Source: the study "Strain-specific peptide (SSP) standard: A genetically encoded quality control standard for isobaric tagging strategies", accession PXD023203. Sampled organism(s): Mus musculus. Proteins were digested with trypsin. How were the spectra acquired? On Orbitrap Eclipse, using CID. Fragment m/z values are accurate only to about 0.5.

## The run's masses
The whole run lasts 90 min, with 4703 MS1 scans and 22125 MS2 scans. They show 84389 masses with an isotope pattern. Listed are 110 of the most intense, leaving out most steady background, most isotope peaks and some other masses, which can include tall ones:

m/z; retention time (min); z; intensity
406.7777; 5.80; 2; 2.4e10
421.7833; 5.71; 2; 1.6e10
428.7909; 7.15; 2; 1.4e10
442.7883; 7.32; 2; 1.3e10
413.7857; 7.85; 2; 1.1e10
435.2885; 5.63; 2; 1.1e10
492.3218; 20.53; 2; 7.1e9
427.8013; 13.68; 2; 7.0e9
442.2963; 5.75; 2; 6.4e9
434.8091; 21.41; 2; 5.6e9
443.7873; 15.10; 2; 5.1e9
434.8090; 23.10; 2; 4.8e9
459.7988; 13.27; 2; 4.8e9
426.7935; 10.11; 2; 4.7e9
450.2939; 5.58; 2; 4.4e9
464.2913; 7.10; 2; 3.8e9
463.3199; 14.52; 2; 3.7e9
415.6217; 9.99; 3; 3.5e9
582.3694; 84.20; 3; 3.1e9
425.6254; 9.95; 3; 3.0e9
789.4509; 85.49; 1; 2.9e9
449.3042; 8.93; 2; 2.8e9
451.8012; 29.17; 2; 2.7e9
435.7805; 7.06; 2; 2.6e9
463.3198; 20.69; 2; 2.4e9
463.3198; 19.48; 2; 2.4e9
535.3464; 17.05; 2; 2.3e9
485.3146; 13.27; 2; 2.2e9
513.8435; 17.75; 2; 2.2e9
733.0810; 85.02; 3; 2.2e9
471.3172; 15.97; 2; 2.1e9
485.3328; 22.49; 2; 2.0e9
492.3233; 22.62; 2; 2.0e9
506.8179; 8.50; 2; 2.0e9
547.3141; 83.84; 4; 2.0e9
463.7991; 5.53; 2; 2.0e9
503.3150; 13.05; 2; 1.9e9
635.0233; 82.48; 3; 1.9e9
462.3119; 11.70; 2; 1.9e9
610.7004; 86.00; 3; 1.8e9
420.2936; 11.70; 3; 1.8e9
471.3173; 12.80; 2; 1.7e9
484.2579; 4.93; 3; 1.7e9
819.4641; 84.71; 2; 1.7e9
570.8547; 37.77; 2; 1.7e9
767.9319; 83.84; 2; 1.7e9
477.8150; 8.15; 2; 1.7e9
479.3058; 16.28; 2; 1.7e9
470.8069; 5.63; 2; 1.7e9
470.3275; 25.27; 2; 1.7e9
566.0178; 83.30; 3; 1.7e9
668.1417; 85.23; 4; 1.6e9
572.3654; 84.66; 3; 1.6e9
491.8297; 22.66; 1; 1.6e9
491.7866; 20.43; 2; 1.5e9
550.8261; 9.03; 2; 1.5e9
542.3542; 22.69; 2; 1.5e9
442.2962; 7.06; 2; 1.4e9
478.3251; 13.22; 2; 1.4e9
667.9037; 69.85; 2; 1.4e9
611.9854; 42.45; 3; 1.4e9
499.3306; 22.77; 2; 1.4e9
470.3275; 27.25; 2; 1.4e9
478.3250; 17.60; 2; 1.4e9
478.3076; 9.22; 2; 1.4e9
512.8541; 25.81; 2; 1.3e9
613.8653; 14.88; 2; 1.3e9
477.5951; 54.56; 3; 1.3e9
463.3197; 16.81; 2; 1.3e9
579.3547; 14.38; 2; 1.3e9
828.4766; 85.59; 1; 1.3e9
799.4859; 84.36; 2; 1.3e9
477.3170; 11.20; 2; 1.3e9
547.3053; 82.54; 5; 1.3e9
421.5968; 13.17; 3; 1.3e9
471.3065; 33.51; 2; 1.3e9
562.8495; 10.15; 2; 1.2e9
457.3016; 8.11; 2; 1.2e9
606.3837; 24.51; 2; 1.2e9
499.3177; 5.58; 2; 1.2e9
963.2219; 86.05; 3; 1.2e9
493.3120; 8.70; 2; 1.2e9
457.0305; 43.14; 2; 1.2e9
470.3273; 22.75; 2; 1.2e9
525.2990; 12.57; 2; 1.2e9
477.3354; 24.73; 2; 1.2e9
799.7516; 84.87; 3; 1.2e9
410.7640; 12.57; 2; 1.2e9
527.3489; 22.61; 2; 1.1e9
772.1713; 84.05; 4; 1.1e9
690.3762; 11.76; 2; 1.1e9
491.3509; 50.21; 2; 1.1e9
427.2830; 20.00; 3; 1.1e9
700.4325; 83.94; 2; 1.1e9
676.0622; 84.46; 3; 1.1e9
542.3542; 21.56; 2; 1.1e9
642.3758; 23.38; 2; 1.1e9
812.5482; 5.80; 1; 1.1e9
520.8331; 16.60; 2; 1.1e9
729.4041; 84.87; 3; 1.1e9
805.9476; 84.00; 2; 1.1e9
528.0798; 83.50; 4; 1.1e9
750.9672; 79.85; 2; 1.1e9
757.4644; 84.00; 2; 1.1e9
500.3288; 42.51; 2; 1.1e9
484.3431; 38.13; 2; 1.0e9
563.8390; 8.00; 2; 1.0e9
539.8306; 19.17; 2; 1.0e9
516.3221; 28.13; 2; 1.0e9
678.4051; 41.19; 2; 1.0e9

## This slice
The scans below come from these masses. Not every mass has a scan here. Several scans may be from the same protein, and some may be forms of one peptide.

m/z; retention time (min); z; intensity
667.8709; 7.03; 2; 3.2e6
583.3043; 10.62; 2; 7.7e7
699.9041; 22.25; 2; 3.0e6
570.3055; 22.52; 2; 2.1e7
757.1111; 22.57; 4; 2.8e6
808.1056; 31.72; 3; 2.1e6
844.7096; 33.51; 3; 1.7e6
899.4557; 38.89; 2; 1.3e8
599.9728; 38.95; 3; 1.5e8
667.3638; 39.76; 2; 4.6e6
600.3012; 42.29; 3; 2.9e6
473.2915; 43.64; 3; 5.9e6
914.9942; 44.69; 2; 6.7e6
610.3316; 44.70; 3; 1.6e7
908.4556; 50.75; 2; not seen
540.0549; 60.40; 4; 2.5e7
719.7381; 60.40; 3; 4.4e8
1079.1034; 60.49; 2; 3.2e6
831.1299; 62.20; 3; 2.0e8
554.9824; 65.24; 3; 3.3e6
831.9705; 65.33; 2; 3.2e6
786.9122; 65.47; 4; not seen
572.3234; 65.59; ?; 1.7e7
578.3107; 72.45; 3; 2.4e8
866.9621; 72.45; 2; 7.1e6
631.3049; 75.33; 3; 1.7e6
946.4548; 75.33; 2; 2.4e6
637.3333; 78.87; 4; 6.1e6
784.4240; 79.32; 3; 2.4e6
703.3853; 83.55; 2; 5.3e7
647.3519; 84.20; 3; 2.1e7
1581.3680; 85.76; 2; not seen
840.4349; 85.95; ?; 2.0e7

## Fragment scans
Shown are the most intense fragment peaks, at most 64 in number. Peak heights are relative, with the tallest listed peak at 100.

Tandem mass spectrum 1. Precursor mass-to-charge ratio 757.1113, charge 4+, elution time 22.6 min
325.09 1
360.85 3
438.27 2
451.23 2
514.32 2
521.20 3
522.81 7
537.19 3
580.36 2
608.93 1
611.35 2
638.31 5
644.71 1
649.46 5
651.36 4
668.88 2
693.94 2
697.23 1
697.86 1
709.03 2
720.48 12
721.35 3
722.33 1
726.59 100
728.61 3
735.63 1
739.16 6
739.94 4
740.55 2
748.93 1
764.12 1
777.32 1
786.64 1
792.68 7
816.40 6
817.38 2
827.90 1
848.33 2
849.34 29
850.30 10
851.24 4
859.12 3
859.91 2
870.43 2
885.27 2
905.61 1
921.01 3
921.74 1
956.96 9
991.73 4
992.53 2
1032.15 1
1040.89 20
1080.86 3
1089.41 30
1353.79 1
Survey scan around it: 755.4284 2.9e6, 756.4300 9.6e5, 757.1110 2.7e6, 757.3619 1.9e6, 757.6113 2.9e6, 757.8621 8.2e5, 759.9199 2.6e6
Annotation: y1 +K(+304.21) (451.23), y3 +AE (651.36), y13²⁺ (885.27), y14²⁺ +A (921.01), y17²⁺ +PAA (1040.89), y18²⁺ +P (1089.41), y18³⁺ (726.59), b2 +(+304.21)-SE (521.20), b3 +Q (649.46), b4 +A (720.48), b5 +E (849.34), b4 iso1 (721.35), b5 iso1 (850.30)
Assignment: (+304.21)-SEQAEPPAAADTHEAGDQNEAEK(+304.21) + a sodium ion in place of a proton (+21.982 Da) (site open)
Certainty: 0.90
From: Na(+)/H(+) exchange regulatory cofactor NHE-RF1 (Nherf1, P70441)

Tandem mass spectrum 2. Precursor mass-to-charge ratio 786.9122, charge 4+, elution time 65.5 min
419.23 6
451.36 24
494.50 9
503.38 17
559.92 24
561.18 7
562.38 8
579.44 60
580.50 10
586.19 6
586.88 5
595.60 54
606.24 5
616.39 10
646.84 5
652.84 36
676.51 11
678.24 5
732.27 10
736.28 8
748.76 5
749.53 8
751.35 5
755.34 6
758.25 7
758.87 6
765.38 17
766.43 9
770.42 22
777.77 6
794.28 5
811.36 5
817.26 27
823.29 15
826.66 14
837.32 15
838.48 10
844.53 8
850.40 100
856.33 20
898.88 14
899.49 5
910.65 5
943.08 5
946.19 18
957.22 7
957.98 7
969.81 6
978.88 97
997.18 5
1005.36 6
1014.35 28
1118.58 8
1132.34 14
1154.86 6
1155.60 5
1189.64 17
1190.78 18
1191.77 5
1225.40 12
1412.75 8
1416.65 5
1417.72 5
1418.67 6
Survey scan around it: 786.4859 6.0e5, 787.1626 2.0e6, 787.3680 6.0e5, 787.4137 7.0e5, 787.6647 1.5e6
Annotation: y1 +K(+304.21) (451.36), y2 +Q (579.44), y4 +SV (765.38), y11 (1418.67), y16²⁺ (978.88), y17²⁺ +A (1014.35), y20²⁺ +PAI (1154.86), b4 (736.28), b5 +T (837.32), b7²⁺ +PA (503.38), b8 +I (1118.58), b8²⁺ (559.92), b9 +A (1189.64), b9²⁺ (595.60), b12²⁺ +PQS (751.35), b15²⁺ +QPA (899.49), b21²⁺ (1190.78), y2-NH3 (562.38), y2 iso1 (580.50), y4 iso1 (766.43), b5 iso1 (838.48)
Assignment: (+304.21)-DSTQTPAIAPQSQPAATDSSVSVQK(+304.21) with a sodium ion in place of a proton (+21.982 Da) (unlocalised)
Certainty: 0.40
Close rivals: something else, 0.60
From: Carnitine O-palmitoyltransferase 2, mitochondrial (Cpt2, P52825), if the peptide is right

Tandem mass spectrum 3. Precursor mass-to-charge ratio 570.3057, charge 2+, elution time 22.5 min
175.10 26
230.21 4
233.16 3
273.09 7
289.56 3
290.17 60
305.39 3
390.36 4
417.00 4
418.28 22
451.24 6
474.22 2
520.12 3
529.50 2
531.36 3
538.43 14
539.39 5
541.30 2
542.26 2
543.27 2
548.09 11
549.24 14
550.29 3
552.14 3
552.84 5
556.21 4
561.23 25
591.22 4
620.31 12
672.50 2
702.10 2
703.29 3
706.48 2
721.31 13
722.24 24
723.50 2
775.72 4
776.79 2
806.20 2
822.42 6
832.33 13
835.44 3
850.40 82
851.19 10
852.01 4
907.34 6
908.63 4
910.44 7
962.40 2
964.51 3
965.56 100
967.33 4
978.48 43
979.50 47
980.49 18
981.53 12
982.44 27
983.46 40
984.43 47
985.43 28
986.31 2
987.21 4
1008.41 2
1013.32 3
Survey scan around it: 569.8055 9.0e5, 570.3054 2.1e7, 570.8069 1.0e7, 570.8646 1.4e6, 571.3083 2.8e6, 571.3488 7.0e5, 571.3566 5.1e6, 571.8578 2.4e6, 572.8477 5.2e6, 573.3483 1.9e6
Annotation: y1 +R (175.10), y2 +D (290.17), y4 +TE (520.12), y5 +A (591.22), y6 +M (722.24), b1 +(+304.21)-I (418.28), b2 +M (549.24), b3 +A (620.31), b4 +T (721.31), b5 +E (850.40), b6 +D (965.56), y2-NH3 (273.09), b2-H2O (531.36), b4-H2O (703.29), b5-H2O (832.33), a1 (390.36), a5 (822.42), p-H2O²⁺ (561.23), b2 iso1 (550.29)
Assignment: (+304.21)-IMATEDR
Certainty: 0.99
From: Carbamoyl-phosphate synthase [ammonia], mitochondrial (Cps1, Q8C196)

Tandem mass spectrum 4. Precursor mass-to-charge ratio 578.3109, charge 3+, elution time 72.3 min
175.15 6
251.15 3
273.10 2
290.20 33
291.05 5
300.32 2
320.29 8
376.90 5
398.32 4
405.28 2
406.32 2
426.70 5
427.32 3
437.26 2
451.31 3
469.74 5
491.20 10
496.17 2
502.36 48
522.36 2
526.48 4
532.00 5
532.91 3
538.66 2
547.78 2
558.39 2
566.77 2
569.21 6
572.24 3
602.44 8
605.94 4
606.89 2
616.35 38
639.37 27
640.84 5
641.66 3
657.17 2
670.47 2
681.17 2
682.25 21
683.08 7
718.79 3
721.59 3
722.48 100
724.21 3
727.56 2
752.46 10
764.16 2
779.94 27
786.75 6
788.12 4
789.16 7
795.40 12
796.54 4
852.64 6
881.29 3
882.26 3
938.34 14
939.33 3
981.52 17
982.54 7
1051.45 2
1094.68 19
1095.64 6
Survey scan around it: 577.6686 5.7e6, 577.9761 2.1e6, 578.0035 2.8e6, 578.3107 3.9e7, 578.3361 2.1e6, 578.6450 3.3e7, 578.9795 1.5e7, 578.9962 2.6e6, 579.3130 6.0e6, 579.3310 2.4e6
Annotation: y1 +R (175.15), y2 +D (290.20), y4 +PD (502.36), y5 +H (639.37), y5²⁺ (320.29), y6 +L (752.46), y6²⁺ (376.90), y8 +GE (938.34), y8²⁺ (469.74), y9 +I (1051.45), y9²⁺ (526.48), b3 +(+304.21)-TYI (682.25), b4 +I (795.40), b5 +G (852.64), b6 +E (981.52), b6²⁺ (491.20), b7 +L (1094.68), b8²⁺ +H (616.35), b10²⁺ +PD (722.48), b11²⁺ +D (779.94), b3 iso1 (683.08), b4 iso1 (796.54), y8 iso1 (939.33), b6 iso1 (982.54), b7 iso1 (1095.64)
Assignment: (+304.21)-TYIIGELHPDDR
Certainty: 0.99
From: Cytochrome b5 (Cyb5a, P56395)

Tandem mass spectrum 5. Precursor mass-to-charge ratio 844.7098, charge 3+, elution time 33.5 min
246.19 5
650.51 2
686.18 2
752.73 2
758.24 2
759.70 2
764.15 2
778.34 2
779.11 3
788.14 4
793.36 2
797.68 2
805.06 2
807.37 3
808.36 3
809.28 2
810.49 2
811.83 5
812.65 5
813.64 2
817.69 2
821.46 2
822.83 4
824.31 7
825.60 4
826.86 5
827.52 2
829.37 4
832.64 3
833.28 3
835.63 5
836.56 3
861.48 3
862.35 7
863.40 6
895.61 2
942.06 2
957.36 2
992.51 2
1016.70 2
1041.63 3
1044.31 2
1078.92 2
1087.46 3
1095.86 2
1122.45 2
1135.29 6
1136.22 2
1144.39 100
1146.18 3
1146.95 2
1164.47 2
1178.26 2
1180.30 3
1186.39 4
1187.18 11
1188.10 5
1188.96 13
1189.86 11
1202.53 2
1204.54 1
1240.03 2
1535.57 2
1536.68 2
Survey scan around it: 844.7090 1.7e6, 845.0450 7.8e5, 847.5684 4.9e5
Annotation: y2 +AR (246.19), y6 (686.18), b6 (862.35), b14²⁺ (895.61), b16²⁺ +GH (992.51), b19²⁺ +STD (1144.39), y8-H2O (824.31), y15-H2O²⁺ (826.86)
Assignment: (+304.21)-EQAGGDATENFEDVGHSTDAR with a sodium ion in place of a proton (+21.982 Da); the site is not settled
Certainty: 0.40
Close rivals: something else, 0.60
From: Cytochrome b5 (Cyb5a, P56395), if the peptide is right

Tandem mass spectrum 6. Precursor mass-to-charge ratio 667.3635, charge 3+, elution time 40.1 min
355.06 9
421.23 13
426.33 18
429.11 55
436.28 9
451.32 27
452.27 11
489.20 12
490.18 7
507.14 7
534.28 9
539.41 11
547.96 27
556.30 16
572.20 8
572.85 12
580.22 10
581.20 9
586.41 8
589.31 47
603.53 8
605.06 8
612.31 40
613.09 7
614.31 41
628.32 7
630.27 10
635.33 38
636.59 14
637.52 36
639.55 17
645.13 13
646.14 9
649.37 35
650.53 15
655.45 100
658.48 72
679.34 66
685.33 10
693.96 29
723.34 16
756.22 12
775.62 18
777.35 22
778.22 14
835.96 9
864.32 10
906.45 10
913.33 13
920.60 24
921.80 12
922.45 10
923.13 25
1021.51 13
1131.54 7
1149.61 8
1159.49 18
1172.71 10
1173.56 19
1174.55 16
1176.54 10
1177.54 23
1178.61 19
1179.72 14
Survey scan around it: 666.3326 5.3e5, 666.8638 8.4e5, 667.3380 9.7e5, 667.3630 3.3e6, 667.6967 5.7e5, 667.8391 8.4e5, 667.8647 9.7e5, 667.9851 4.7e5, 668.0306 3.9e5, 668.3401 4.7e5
Annotation: y1 +K(+304.21) (451.32), y2 +Y (614.31), y3 +Y (777.35), y4 +E (906.45), y5 +D (1021.51), y6 +Q (1149.61), y7²⁺ +Q (639.55), y9²⁺ +PH (756.22), b2 +(+304.21)-LA (489.20), b3 +P (586.41), b4 +H (723.34), b5²⁺ +Q (426.33), b7²⁺ +QD (547.96), b8²⁺ +E (612.31), b9²⁺ +Y (693.96), b10²⁺ +Y (775.62), y6-H2O (1131.54), b8-H2O²⁺ (603.53), y1 iso1 (452.27), y3 iso1 (778.22)
Assignment: (+304.21)-LAPHQQDEYYK(+304.21)
Certainty: 0.99
From: Phosphatidylcholine-sterol acyltransferase (Lcat, P16301)

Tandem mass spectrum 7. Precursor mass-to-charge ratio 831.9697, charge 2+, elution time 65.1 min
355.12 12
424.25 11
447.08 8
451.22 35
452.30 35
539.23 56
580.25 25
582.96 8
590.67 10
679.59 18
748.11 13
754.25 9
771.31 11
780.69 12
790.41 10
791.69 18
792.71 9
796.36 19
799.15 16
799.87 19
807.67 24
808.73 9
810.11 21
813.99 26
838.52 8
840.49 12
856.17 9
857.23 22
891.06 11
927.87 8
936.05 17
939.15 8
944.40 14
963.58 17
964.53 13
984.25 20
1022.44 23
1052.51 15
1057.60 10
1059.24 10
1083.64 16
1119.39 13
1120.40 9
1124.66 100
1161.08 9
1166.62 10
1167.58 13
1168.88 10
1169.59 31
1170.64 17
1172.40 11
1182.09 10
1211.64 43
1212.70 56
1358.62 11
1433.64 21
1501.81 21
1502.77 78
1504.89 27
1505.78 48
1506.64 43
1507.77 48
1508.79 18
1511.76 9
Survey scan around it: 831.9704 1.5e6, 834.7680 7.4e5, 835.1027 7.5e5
Annotation: y1 +K(+304.21) (451.22), y2 +E (580.25), y3 +V (679.59), y4 +Q (807.67), y7 +PGY (1124.66), y8 +S (1211.64), b2 +(+304.21)-FS (539.23), b7 (1083.64), b8 +E (1212.70), y4-NH3 (790.41), b5-H2O (838.52), a1 (424.25), y4 iso1 (808.73)
Assignment: (+304.21)-FSPGYQVEK(+304.21)
Certainty: 0.99
From: a variant or close relative of UDP-glucuronosyltransferase (Ugt2b36, Q3UEP4)

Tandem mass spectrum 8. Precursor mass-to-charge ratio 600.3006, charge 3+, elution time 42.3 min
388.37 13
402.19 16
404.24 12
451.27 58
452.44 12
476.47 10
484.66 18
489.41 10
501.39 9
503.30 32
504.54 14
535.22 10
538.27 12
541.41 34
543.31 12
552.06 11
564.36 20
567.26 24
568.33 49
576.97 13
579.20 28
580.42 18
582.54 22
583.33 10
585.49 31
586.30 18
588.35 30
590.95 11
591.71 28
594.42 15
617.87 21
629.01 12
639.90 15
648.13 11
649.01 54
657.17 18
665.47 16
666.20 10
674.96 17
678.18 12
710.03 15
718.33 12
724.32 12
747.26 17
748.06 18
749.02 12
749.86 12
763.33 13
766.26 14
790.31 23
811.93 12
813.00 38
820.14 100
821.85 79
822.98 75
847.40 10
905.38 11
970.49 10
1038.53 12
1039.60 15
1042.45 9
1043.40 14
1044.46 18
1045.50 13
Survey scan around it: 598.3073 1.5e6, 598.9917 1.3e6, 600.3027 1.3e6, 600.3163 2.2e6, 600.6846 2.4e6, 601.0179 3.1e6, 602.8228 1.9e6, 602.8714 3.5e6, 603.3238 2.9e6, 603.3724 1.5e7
Annotation: none made
Assignment: not identified

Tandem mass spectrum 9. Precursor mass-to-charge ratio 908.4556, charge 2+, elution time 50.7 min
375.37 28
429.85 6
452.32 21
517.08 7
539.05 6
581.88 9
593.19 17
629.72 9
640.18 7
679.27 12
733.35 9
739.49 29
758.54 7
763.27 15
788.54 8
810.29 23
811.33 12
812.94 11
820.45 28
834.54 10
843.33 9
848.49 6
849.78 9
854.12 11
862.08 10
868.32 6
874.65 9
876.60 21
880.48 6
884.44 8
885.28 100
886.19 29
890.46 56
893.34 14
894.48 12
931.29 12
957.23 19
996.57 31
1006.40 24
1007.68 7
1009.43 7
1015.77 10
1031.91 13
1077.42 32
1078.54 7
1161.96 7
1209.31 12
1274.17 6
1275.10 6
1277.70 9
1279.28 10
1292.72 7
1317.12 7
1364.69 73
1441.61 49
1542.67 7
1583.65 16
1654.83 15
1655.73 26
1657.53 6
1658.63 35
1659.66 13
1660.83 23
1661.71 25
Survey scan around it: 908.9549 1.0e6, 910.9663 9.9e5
Annotation: y3 +TVR (375.37), y7 (733.35), y8 +S (820.45), y10 +GE (1006.40), y11 +A (1077.42), y13 +TV (1277.70), y14 +S (1364.69), b1 +(+304.21)-F (452.32), b3 +ST (640.18), b4 +V (739.49), b5 +A (810.29), b7 +GE (996.57), b12 (1441.61), b13 +T (1542.67), b5 iso1 (811.33), y11 iso1 (1078.54)
Assignment: (+304.21)-FSTVAGESGS(+27.99)ADTVR
Certainty: 0.75
Close rivals: (+304.21)-FSTVAGES(+27.99)GSADTVR, 0.10; something else, 0.15
From: a variant or close relative of Catalase (Cat, P24270)

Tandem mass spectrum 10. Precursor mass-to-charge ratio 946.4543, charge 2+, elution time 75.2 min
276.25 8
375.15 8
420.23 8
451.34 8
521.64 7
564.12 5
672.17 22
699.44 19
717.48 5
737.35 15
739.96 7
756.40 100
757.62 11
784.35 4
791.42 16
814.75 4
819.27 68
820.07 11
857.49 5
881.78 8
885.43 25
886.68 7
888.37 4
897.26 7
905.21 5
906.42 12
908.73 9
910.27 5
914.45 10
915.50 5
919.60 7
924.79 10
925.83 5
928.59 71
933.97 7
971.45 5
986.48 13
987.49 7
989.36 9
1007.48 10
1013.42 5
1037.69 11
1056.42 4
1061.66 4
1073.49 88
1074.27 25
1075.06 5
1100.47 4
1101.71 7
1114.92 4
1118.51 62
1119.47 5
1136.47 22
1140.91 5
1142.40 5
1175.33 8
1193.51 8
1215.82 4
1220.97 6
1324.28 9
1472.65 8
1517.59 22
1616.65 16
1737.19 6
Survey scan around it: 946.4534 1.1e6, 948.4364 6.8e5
Annotation: y2 +TR (276.25), y3 +V (375.15), y6 +PNL (699.44), y7 +G (756.40), y8 +E (885.43), y9 +T (986.48), y10 +S (1073.49), y13 +TC(+47.98)F (1472.65), b1 +(+304.21)-D (420.23), b3 +TC(+47.98) (672.17), b4 +F (819.27), b5 +S (906.42), b6 +T (1007.48), b7 +E (1136.47), b8 +G (1193.51), b11 +PNL (1517.59), b12 +V (1616.65), y10-NH3 (1056.42), b5-H2O (888.37), b6-H2O (989.36), b7-H2O (1118.51), b8-H2O (1175.33), a4 (791.42), y9 iso1 (987.49), b7-H2O iso1 (1119.47)
Assignment: (+304.21)-DTC(+47.98)FSTEGPNLVTR
Certainty: 0.90
From: Albumin (Alb, P07724)

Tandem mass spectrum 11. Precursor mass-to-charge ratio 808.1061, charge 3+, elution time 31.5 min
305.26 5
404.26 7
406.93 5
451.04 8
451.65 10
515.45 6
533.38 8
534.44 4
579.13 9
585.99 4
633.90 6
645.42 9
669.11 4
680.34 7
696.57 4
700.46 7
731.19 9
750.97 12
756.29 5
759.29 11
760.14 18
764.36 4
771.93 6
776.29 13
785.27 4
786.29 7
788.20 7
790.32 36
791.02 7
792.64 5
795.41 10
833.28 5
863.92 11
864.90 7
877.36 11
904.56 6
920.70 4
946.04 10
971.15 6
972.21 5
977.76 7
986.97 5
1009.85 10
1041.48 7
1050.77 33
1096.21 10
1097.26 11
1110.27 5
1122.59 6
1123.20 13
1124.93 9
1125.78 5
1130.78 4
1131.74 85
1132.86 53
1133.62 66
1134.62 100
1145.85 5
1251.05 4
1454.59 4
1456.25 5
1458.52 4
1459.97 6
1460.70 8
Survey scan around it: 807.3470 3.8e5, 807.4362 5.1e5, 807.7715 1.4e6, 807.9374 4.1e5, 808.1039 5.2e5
Annotation: none made
Assignment: unknown

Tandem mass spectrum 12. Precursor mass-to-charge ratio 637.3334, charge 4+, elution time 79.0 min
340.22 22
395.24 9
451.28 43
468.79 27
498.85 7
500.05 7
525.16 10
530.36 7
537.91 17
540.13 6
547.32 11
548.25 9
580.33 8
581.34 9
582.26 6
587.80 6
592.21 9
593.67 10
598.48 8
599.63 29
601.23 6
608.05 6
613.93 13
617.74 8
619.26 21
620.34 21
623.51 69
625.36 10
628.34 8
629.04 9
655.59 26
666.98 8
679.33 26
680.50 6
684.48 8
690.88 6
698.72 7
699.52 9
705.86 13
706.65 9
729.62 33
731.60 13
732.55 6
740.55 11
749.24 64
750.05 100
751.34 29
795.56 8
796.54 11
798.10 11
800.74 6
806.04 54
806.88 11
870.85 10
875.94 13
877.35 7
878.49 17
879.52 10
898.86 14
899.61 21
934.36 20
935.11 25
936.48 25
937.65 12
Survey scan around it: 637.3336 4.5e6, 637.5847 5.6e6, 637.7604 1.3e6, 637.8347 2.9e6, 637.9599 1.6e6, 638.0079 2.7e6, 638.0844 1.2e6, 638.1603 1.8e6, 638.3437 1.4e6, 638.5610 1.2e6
Annotation: y1 +K(+304.21) (451.28), y3 +PM (679.33), y9²⁺ (705.86), y10²⁺ +S (749.24), y11²⁺ +L (806.04), y12²⁺ +W (898.86), b5 (936.48), b12²⁺ (870.85), b13²⁺ +Q (934.36), b13³⁺ (623.51), b3-H2O (601.23), b3 or b8²⁺ (619.26), y3 iso1 (680.50), b5 iso1 (937.65)
Assignment: (+304.21)-ENAMWLSTIHHDQPMK(+304.21)
Certainty: 0.99
From: UDP-glucuronosyltransferase (Ugt2b36, Q3UEP4)

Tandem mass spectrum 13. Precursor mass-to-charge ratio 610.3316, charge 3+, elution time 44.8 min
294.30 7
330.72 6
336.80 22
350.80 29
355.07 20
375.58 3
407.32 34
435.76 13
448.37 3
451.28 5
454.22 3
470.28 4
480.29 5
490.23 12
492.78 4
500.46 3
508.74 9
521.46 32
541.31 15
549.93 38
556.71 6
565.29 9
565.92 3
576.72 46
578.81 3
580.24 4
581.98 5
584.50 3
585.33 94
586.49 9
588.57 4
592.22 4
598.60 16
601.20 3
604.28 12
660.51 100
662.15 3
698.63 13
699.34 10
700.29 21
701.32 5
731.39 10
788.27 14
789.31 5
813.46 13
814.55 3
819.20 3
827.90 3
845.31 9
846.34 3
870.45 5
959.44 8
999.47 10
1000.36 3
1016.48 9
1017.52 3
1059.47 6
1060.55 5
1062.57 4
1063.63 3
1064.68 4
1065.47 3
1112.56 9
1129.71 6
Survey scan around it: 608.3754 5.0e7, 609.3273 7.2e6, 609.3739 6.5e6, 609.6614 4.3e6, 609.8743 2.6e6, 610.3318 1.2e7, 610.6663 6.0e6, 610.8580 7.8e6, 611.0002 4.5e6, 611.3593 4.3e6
Annotation: y4 (448.37), y6 +PD (660.51), y7 +A (731.39), y8 +G (788.27), y9 +G (845.31), y10 +N (959.44), y10²⁺ (480.29), y11 +G (1016.48), y11²⁺ (508.74), y12 +I (1129.71), y12²⁺ (565.29), b2 +(+304.21)-AN (490.23), b4 +PI (700.29), b4²⁺ (350.80), b5 +I (813.46), b5²⁺ (407.32), b6 +G (870.45), b6²⁺ (435.76), b8²⁺ +NG (521.46), b9²⁺ +G (549.93), b10²⁺ +A (585.33), b15²⁺ (827.90), y11-NH3 (999.47), y12-NH3 (1112.56), p-H2O³⁺ (604.28), b4 iso1 (701.32), y8 iso1 (789.31), b5 iso1 (814.55), y9 iso1 (846.34), y11-NH3 iso1 (1000.36), y11 iso1 (1017.52)
Assignment: (+304.21)-ANPIIGNGGAPDTTAR
Certainty: 0.99
From: Carbamoyl-phosphate synthase [ammonia], mitochondrial (Cps1, Q8C196)

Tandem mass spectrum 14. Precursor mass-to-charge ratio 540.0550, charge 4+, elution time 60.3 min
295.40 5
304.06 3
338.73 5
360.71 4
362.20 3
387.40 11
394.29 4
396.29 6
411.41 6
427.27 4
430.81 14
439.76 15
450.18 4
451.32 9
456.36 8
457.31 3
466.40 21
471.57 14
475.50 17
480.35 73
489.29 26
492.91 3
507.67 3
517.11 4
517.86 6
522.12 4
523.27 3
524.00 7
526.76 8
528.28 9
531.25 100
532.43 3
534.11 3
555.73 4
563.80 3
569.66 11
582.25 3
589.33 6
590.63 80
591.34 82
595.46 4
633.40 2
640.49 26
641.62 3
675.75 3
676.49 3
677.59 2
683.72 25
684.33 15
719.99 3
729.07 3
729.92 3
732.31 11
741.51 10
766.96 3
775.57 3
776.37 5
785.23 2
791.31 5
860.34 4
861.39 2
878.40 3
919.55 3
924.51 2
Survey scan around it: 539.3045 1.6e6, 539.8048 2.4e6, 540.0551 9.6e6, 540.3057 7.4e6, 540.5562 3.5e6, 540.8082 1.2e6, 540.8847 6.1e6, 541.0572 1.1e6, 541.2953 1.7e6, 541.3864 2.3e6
Annotation: y1 +K(+304.21) (451.32), y7²⁺ (591.34), y8²⁺ +V (640.49), y9²⁺ +S (683.72), y10²⁺ +D (741.51), b1 +(+304.21)-G (362.20), b2 +L (475.50), b4 +NS (676.49), b5 +D (791.31), b6 +S (878.40), b6²⁺ (439.76), b7²⁺ +V (489.29), b7-H2O²⁺ (480.35)
Assignment: (+304.21)-GLNSDSVTEETLRK(+304.21)
Certainty: 0.99
From: Carbamoyl-phosphate synthase [ammonia], mitochondrial (Cps1, Q8C196)

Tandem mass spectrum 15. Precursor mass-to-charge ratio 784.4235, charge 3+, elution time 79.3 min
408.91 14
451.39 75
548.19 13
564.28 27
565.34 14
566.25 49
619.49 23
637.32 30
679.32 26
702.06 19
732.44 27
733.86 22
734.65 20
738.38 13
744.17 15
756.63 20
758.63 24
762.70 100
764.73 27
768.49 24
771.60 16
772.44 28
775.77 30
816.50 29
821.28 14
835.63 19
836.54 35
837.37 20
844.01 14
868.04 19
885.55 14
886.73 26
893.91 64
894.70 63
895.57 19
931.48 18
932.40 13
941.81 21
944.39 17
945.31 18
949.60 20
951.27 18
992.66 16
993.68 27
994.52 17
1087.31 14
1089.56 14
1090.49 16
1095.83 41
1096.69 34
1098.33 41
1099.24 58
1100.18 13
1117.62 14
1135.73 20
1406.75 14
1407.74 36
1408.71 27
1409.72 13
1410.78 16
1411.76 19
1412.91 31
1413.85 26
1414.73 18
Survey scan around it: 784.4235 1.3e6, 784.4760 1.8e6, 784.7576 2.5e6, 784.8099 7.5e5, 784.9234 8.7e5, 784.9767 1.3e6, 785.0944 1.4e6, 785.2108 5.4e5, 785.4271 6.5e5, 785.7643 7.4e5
Annotation: y1 +K(+304.21) (451.39), y2 +I (564.28), y3 +D (679.32), y4 +H (816.50), y4²⁺ (408.91), y7²⁺ +GQE (566.25), y9 +YN (1407.74), b5 (944.39), b9 (1406.75), b10²⁺ +E (768.49), b13²⁺ +HDI (951.27), b6-H2O (1089.56), y9 iso1 (1408.71)
Assignment: (+304.21)-YLYVTYNGQEHDIK(+304.21)
Certainty: 0.99
From: Carbamoyl-phosphate synthase [ammonia], mitochondrial (Cps1, Q8C196)

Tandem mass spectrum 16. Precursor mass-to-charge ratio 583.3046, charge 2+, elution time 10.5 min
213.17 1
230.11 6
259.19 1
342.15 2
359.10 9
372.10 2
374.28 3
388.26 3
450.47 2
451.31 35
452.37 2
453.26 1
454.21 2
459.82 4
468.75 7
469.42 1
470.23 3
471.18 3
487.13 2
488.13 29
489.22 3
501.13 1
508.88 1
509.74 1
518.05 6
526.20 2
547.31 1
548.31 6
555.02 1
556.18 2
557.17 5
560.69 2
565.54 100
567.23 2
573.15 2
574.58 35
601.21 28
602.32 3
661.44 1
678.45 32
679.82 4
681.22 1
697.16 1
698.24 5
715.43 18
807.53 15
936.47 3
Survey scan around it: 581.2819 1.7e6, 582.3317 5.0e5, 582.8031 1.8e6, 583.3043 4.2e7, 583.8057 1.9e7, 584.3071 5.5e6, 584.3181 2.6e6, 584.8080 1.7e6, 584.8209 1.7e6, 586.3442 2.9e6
Annotation: none made
Assignment: unassigned

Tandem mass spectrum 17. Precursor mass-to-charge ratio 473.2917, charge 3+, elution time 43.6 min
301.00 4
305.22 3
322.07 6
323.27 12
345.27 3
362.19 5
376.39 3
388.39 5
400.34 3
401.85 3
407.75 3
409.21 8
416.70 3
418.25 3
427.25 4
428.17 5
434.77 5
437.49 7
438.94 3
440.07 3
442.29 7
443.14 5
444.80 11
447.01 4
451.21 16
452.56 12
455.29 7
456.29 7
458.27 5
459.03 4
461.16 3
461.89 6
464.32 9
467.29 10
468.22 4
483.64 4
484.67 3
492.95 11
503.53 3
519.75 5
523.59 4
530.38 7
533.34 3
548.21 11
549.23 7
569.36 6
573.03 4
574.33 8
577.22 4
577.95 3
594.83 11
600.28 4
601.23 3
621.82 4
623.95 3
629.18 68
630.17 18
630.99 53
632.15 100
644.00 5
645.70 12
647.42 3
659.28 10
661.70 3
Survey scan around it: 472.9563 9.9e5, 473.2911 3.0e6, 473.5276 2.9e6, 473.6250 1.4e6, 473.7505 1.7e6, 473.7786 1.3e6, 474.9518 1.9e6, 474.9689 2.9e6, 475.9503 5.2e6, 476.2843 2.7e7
Annotation: none made
Assignment: unassigned

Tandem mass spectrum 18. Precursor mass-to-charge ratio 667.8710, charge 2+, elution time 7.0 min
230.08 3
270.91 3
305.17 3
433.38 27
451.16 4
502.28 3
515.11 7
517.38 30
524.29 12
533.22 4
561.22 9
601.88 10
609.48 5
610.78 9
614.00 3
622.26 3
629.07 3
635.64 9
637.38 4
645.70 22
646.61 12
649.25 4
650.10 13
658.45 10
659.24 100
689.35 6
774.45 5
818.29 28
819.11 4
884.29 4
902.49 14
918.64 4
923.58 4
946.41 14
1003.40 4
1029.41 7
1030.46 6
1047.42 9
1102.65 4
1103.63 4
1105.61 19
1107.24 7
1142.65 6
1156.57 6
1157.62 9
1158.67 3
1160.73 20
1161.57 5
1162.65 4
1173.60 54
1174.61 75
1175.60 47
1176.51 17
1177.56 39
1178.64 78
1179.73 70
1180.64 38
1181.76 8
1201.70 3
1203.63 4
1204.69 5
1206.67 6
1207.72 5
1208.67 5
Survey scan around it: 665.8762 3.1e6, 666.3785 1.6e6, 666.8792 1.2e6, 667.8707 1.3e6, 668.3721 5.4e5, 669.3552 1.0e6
Annotation: y4 (517.38), y6 +QE (774.45), y7 +Q (902.49), b1 +(+304.21)-Q (433.38), b3 +QQ (689.35), b5 +EQ (946.41), b7 +TL (1160.73), b7-H2O (1142.65), a5 (918.64), p-H2O²⁺ (659.24), b7 iso1 (1161.57)
Assignment: (+304.21)-QQQEQTLR
Certainty: 0.99
From: Epiplakin (Eppk1, Q8R0W0)

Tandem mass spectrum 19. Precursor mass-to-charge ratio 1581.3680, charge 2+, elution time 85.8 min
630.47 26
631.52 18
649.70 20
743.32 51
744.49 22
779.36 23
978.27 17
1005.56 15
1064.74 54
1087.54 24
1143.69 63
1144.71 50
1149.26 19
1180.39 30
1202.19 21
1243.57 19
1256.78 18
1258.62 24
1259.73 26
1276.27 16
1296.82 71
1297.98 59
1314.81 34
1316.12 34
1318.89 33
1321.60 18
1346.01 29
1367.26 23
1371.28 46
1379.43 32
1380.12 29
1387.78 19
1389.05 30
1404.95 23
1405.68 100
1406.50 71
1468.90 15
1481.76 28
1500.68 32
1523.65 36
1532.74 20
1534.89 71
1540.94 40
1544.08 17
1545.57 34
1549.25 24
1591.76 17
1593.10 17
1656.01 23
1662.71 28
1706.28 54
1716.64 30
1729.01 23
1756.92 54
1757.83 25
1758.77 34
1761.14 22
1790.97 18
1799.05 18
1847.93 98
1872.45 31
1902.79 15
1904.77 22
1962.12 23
Annotation: y8 (1143.69), y9 +D (1258.62), y10 +F (1405.68), y11 +E (1534.89), y12 +G (1591.76), y13 +A (1662.71), y14 +Q (1790.97), y15 +G (1847.93), b3 +(+304.21)-VLI (630.47), b4 +L (743.32), b11 (1314.81), b16 (1756.92), y10-H2O (1387.78), b11-H2O (1296.82), b13-H2O (1481.76), a16 (1729.01), b4 iso1 (744.49), y8 iso1 (1144.71), b11-H2O iso1 (1297.98), y10 iso1 (1406.50), b16 iso1 (1757.83)
Assignment: (+304.21)-VLILGSGGLSIGQAGEFDYSGSQAVK(+304.21)
Certainty: 0.90
From: Carbamoyl-phosphate synthase [ammonia], mitochondrial (Cps1, Q8C196)

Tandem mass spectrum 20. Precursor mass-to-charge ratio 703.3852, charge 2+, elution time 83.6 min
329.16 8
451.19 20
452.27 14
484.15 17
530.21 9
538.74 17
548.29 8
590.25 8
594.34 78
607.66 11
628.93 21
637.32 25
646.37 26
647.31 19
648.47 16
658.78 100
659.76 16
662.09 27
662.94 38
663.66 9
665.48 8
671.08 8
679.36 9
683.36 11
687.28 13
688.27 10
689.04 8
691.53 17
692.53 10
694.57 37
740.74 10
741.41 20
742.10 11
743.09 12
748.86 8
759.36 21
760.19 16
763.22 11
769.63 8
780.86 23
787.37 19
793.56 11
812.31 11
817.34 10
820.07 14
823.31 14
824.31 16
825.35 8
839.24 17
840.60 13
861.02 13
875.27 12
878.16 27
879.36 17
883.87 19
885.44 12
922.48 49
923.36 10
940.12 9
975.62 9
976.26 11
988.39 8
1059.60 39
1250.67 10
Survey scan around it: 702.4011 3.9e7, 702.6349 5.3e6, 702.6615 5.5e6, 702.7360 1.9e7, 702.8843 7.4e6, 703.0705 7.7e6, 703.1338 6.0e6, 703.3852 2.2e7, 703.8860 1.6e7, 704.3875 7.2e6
Annotation: y4 (484.15), y7 +DIY (875.27), y8 +L (988.39), b3 +(+304.21)-ILD (646.37), b4 +I (759.36), b5 +Y (922.48), b6 +H (1059.60), b7²⁺ +Q (594.34), b8²⁺ +E (658.78), b4-H2O (741.41), p-H2O²⁺ (694.57), b5 iso1 (923.36)
Assignment: (+304.21)-ILDIYHQEA
Certainty: 0.99
From: Carbamoyl-phosphate synthase [ammonia], mitochondrial (Cps1, Q8C196)

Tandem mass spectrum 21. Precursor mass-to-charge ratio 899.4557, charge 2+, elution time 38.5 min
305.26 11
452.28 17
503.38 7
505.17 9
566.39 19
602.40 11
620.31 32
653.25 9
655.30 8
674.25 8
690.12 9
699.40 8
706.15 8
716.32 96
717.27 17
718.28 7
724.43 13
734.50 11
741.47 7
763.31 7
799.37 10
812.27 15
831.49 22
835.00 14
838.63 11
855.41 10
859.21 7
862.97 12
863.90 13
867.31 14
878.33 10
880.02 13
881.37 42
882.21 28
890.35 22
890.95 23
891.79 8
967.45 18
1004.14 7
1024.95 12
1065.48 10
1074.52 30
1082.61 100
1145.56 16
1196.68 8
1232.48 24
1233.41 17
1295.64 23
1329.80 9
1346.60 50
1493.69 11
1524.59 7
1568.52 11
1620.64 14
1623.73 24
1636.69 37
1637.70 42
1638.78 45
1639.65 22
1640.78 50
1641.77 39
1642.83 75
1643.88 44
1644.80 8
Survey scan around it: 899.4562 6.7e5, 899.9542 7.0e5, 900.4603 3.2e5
Annotation: y4 (503.38), y5 +V (602.40), y6 +N (716.32), y7 +D (831.49), y9 +NE (1074.52), y10 +A (1145.56), y11 +S (1232.48), y12 +N (1346.60), y12²⁺ (674.25), b1 +(+304.21)-F (452.28), b2 +N (566.39), b3 +S (653.25), b4 +A (724.43), b5 +N (838.63), b6 +E (967.45), b7 +D (1082.61), b8 +N (1196.68), b9 +V (1295.64), b11 +TQ (1524.59), b12 +V (1623.73), y6-NH3 (699.40), b7-NH3 (1065.48), p-H2O²⁺ (890.35), y6 iso1 (717.27), y11 iso1 (1233.41)
Assignment: (+304.21)-FNSANEDNVTQVR
Certainty: 0.99
From: Catalase (Cat, P24270)

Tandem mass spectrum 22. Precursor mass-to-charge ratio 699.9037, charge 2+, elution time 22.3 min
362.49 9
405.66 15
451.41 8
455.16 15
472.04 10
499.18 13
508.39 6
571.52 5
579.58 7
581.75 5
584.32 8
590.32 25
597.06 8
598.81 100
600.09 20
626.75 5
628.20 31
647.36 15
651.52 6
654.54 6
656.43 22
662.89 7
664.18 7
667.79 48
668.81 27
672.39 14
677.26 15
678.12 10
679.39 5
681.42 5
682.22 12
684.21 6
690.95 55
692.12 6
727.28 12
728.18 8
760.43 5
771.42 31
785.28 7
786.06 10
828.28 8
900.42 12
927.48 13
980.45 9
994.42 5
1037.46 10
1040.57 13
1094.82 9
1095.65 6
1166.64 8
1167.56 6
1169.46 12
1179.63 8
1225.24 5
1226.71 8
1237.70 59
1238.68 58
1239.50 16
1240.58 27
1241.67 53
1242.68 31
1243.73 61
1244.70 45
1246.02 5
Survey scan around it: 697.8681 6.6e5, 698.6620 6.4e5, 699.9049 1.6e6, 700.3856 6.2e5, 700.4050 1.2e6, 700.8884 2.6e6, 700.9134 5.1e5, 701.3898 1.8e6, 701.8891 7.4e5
Annotation: y6 (672.39), y7 +V (771.42), y8 +E (900.42), y9 +H (1037.46), b2 +(+304.21)-GH (499.18), b3 +E (628.20), b4 +V (727.28), b5 +T (828.28), b6 +V (927.48), b7 +L (1040.57), b8²⁺ +R (598.81), b9²⁺ +P (647.36), b8-NH3 (1179.63), y4-NH3 or b6-H2O²⁺ (455.16), p-H2O²⁺ (690.95)
Assignment: (+304.21)-GHEVTVLRPS
Certainty: 0.99
From: UDP-glucuronosyltransferase (Ugt2b36, Q3UEP4)

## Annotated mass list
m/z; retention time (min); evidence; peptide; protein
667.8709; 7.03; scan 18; (+304.21)-QQQEQTLR; Eppk1
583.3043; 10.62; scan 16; not assigned; -
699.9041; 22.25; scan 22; (+304.21)-GHEVTVLRPS; Ugt2b36
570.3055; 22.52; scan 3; (+304.21)-IMATEDR; Cps1
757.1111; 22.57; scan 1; (+304.21)-SEQAEPPAAADTHEAGDQNEAEK(+304.21) with a sodium ion in place of a proton (+21.982 Da); the site is not settled; Nherf1
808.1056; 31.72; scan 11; not assigned; -
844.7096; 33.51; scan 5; (+304.21)-EQAGGDATENFEDVGHSTDAR, carrying a sodium ion in place of a proton (+21.982 Da) at an undetermined site (only a guess); Cyb5a, if the peptide is right
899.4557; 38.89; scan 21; (+304.21)-FNSANEDNVTQVR; Cat
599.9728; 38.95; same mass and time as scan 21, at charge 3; (+304.21)-FNSANEDNVTQVR; Cat
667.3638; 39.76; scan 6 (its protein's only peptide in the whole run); (+304.21)-LAPHQQDEYYK(+304.21); Lcat (rests on one peptide)
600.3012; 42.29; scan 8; not assigned; -
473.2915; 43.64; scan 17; not assigned; -
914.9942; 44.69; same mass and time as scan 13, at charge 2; (+304.21)-ANPIIGNGGAPDTTAR; Cps1
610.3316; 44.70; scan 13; (+304.21)-ANPIIGNGGAPDTTAR; Cps1
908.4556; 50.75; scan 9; (+304.21)-FSTVAGESGS(+27.99)ADTVR (site uncertain); a variant or close relative of Cat
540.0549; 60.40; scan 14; (+304.21)-GLNSDSVTEETLRK(+304.21); Cps1
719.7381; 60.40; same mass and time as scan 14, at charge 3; (+304.21)-GLNSDSVTEETLRK(+304.21); Cps1
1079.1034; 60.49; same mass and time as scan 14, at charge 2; (+304.21)-GLNSDSVTEETLRK(+304.21); Cps1
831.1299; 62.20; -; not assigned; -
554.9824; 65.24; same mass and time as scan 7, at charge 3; (+304.21)-FSPGYQVEK(+304.21); a variant or close relative of Ugt2b36
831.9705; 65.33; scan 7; (+304.21)-FSPGYQVEK(+304.21); a variant or close relative of Ugt2b36
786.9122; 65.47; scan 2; (+304.21)-DSTQTPAIAPQSQPAATDSSVSVQK(+304.21) + a sodium ion in place of a proton (+21.982 Da) (site open) (only a guess); Cpt2, if the peptide is right
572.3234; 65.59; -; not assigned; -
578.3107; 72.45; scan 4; (+304.21)-TYIIGELHPDDR; Cyb5a
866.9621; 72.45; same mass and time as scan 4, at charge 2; (+304.21)-TYIIGELHPDDR; Cyb5a
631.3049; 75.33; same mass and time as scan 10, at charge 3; (+304.21)-DTC(+47.98)FSTEGPNLVTR; Alb
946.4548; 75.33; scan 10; (+304.21)-DTC(+47.98)FSTEGPNLVTR; Alb
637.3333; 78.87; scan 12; (+304.21)-ENAMWLSTIHHDQPMK(+304.21); Ugt2b36
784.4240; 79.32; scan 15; (+304.21)-YLYVTYNGQEHDIK(+304.21); Cps1
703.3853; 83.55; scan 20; (+304.21)-ILDIYHQEA; Cps1
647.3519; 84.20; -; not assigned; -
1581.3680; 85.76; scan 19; (+304.21)-VLILGSGGLSIGQAGEFDYSGSQAVK(+304.21); Cps1
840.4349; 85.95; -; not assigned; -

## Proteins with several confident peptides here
- Scans 3, 13, 14, 15, 19 and 20: 6 peptides of Carbamoyl-phosphate synthase [ammonia], mitochondrial (Cps1, Q8C196). These scans cover residues 97-112, 425-450, 541-547, 893-906, 957-970 and 1040-1048 of its 1500 residues.
- Scans 7, 12 and 22: 3 peptides of UDP-glucuronosyltransferase (Ugt2b36, Q3UEP4) or of its close relatives.
- Scans 9 and 21: 2 peptides of Catalase (Cat, P24270) or of its close relatives.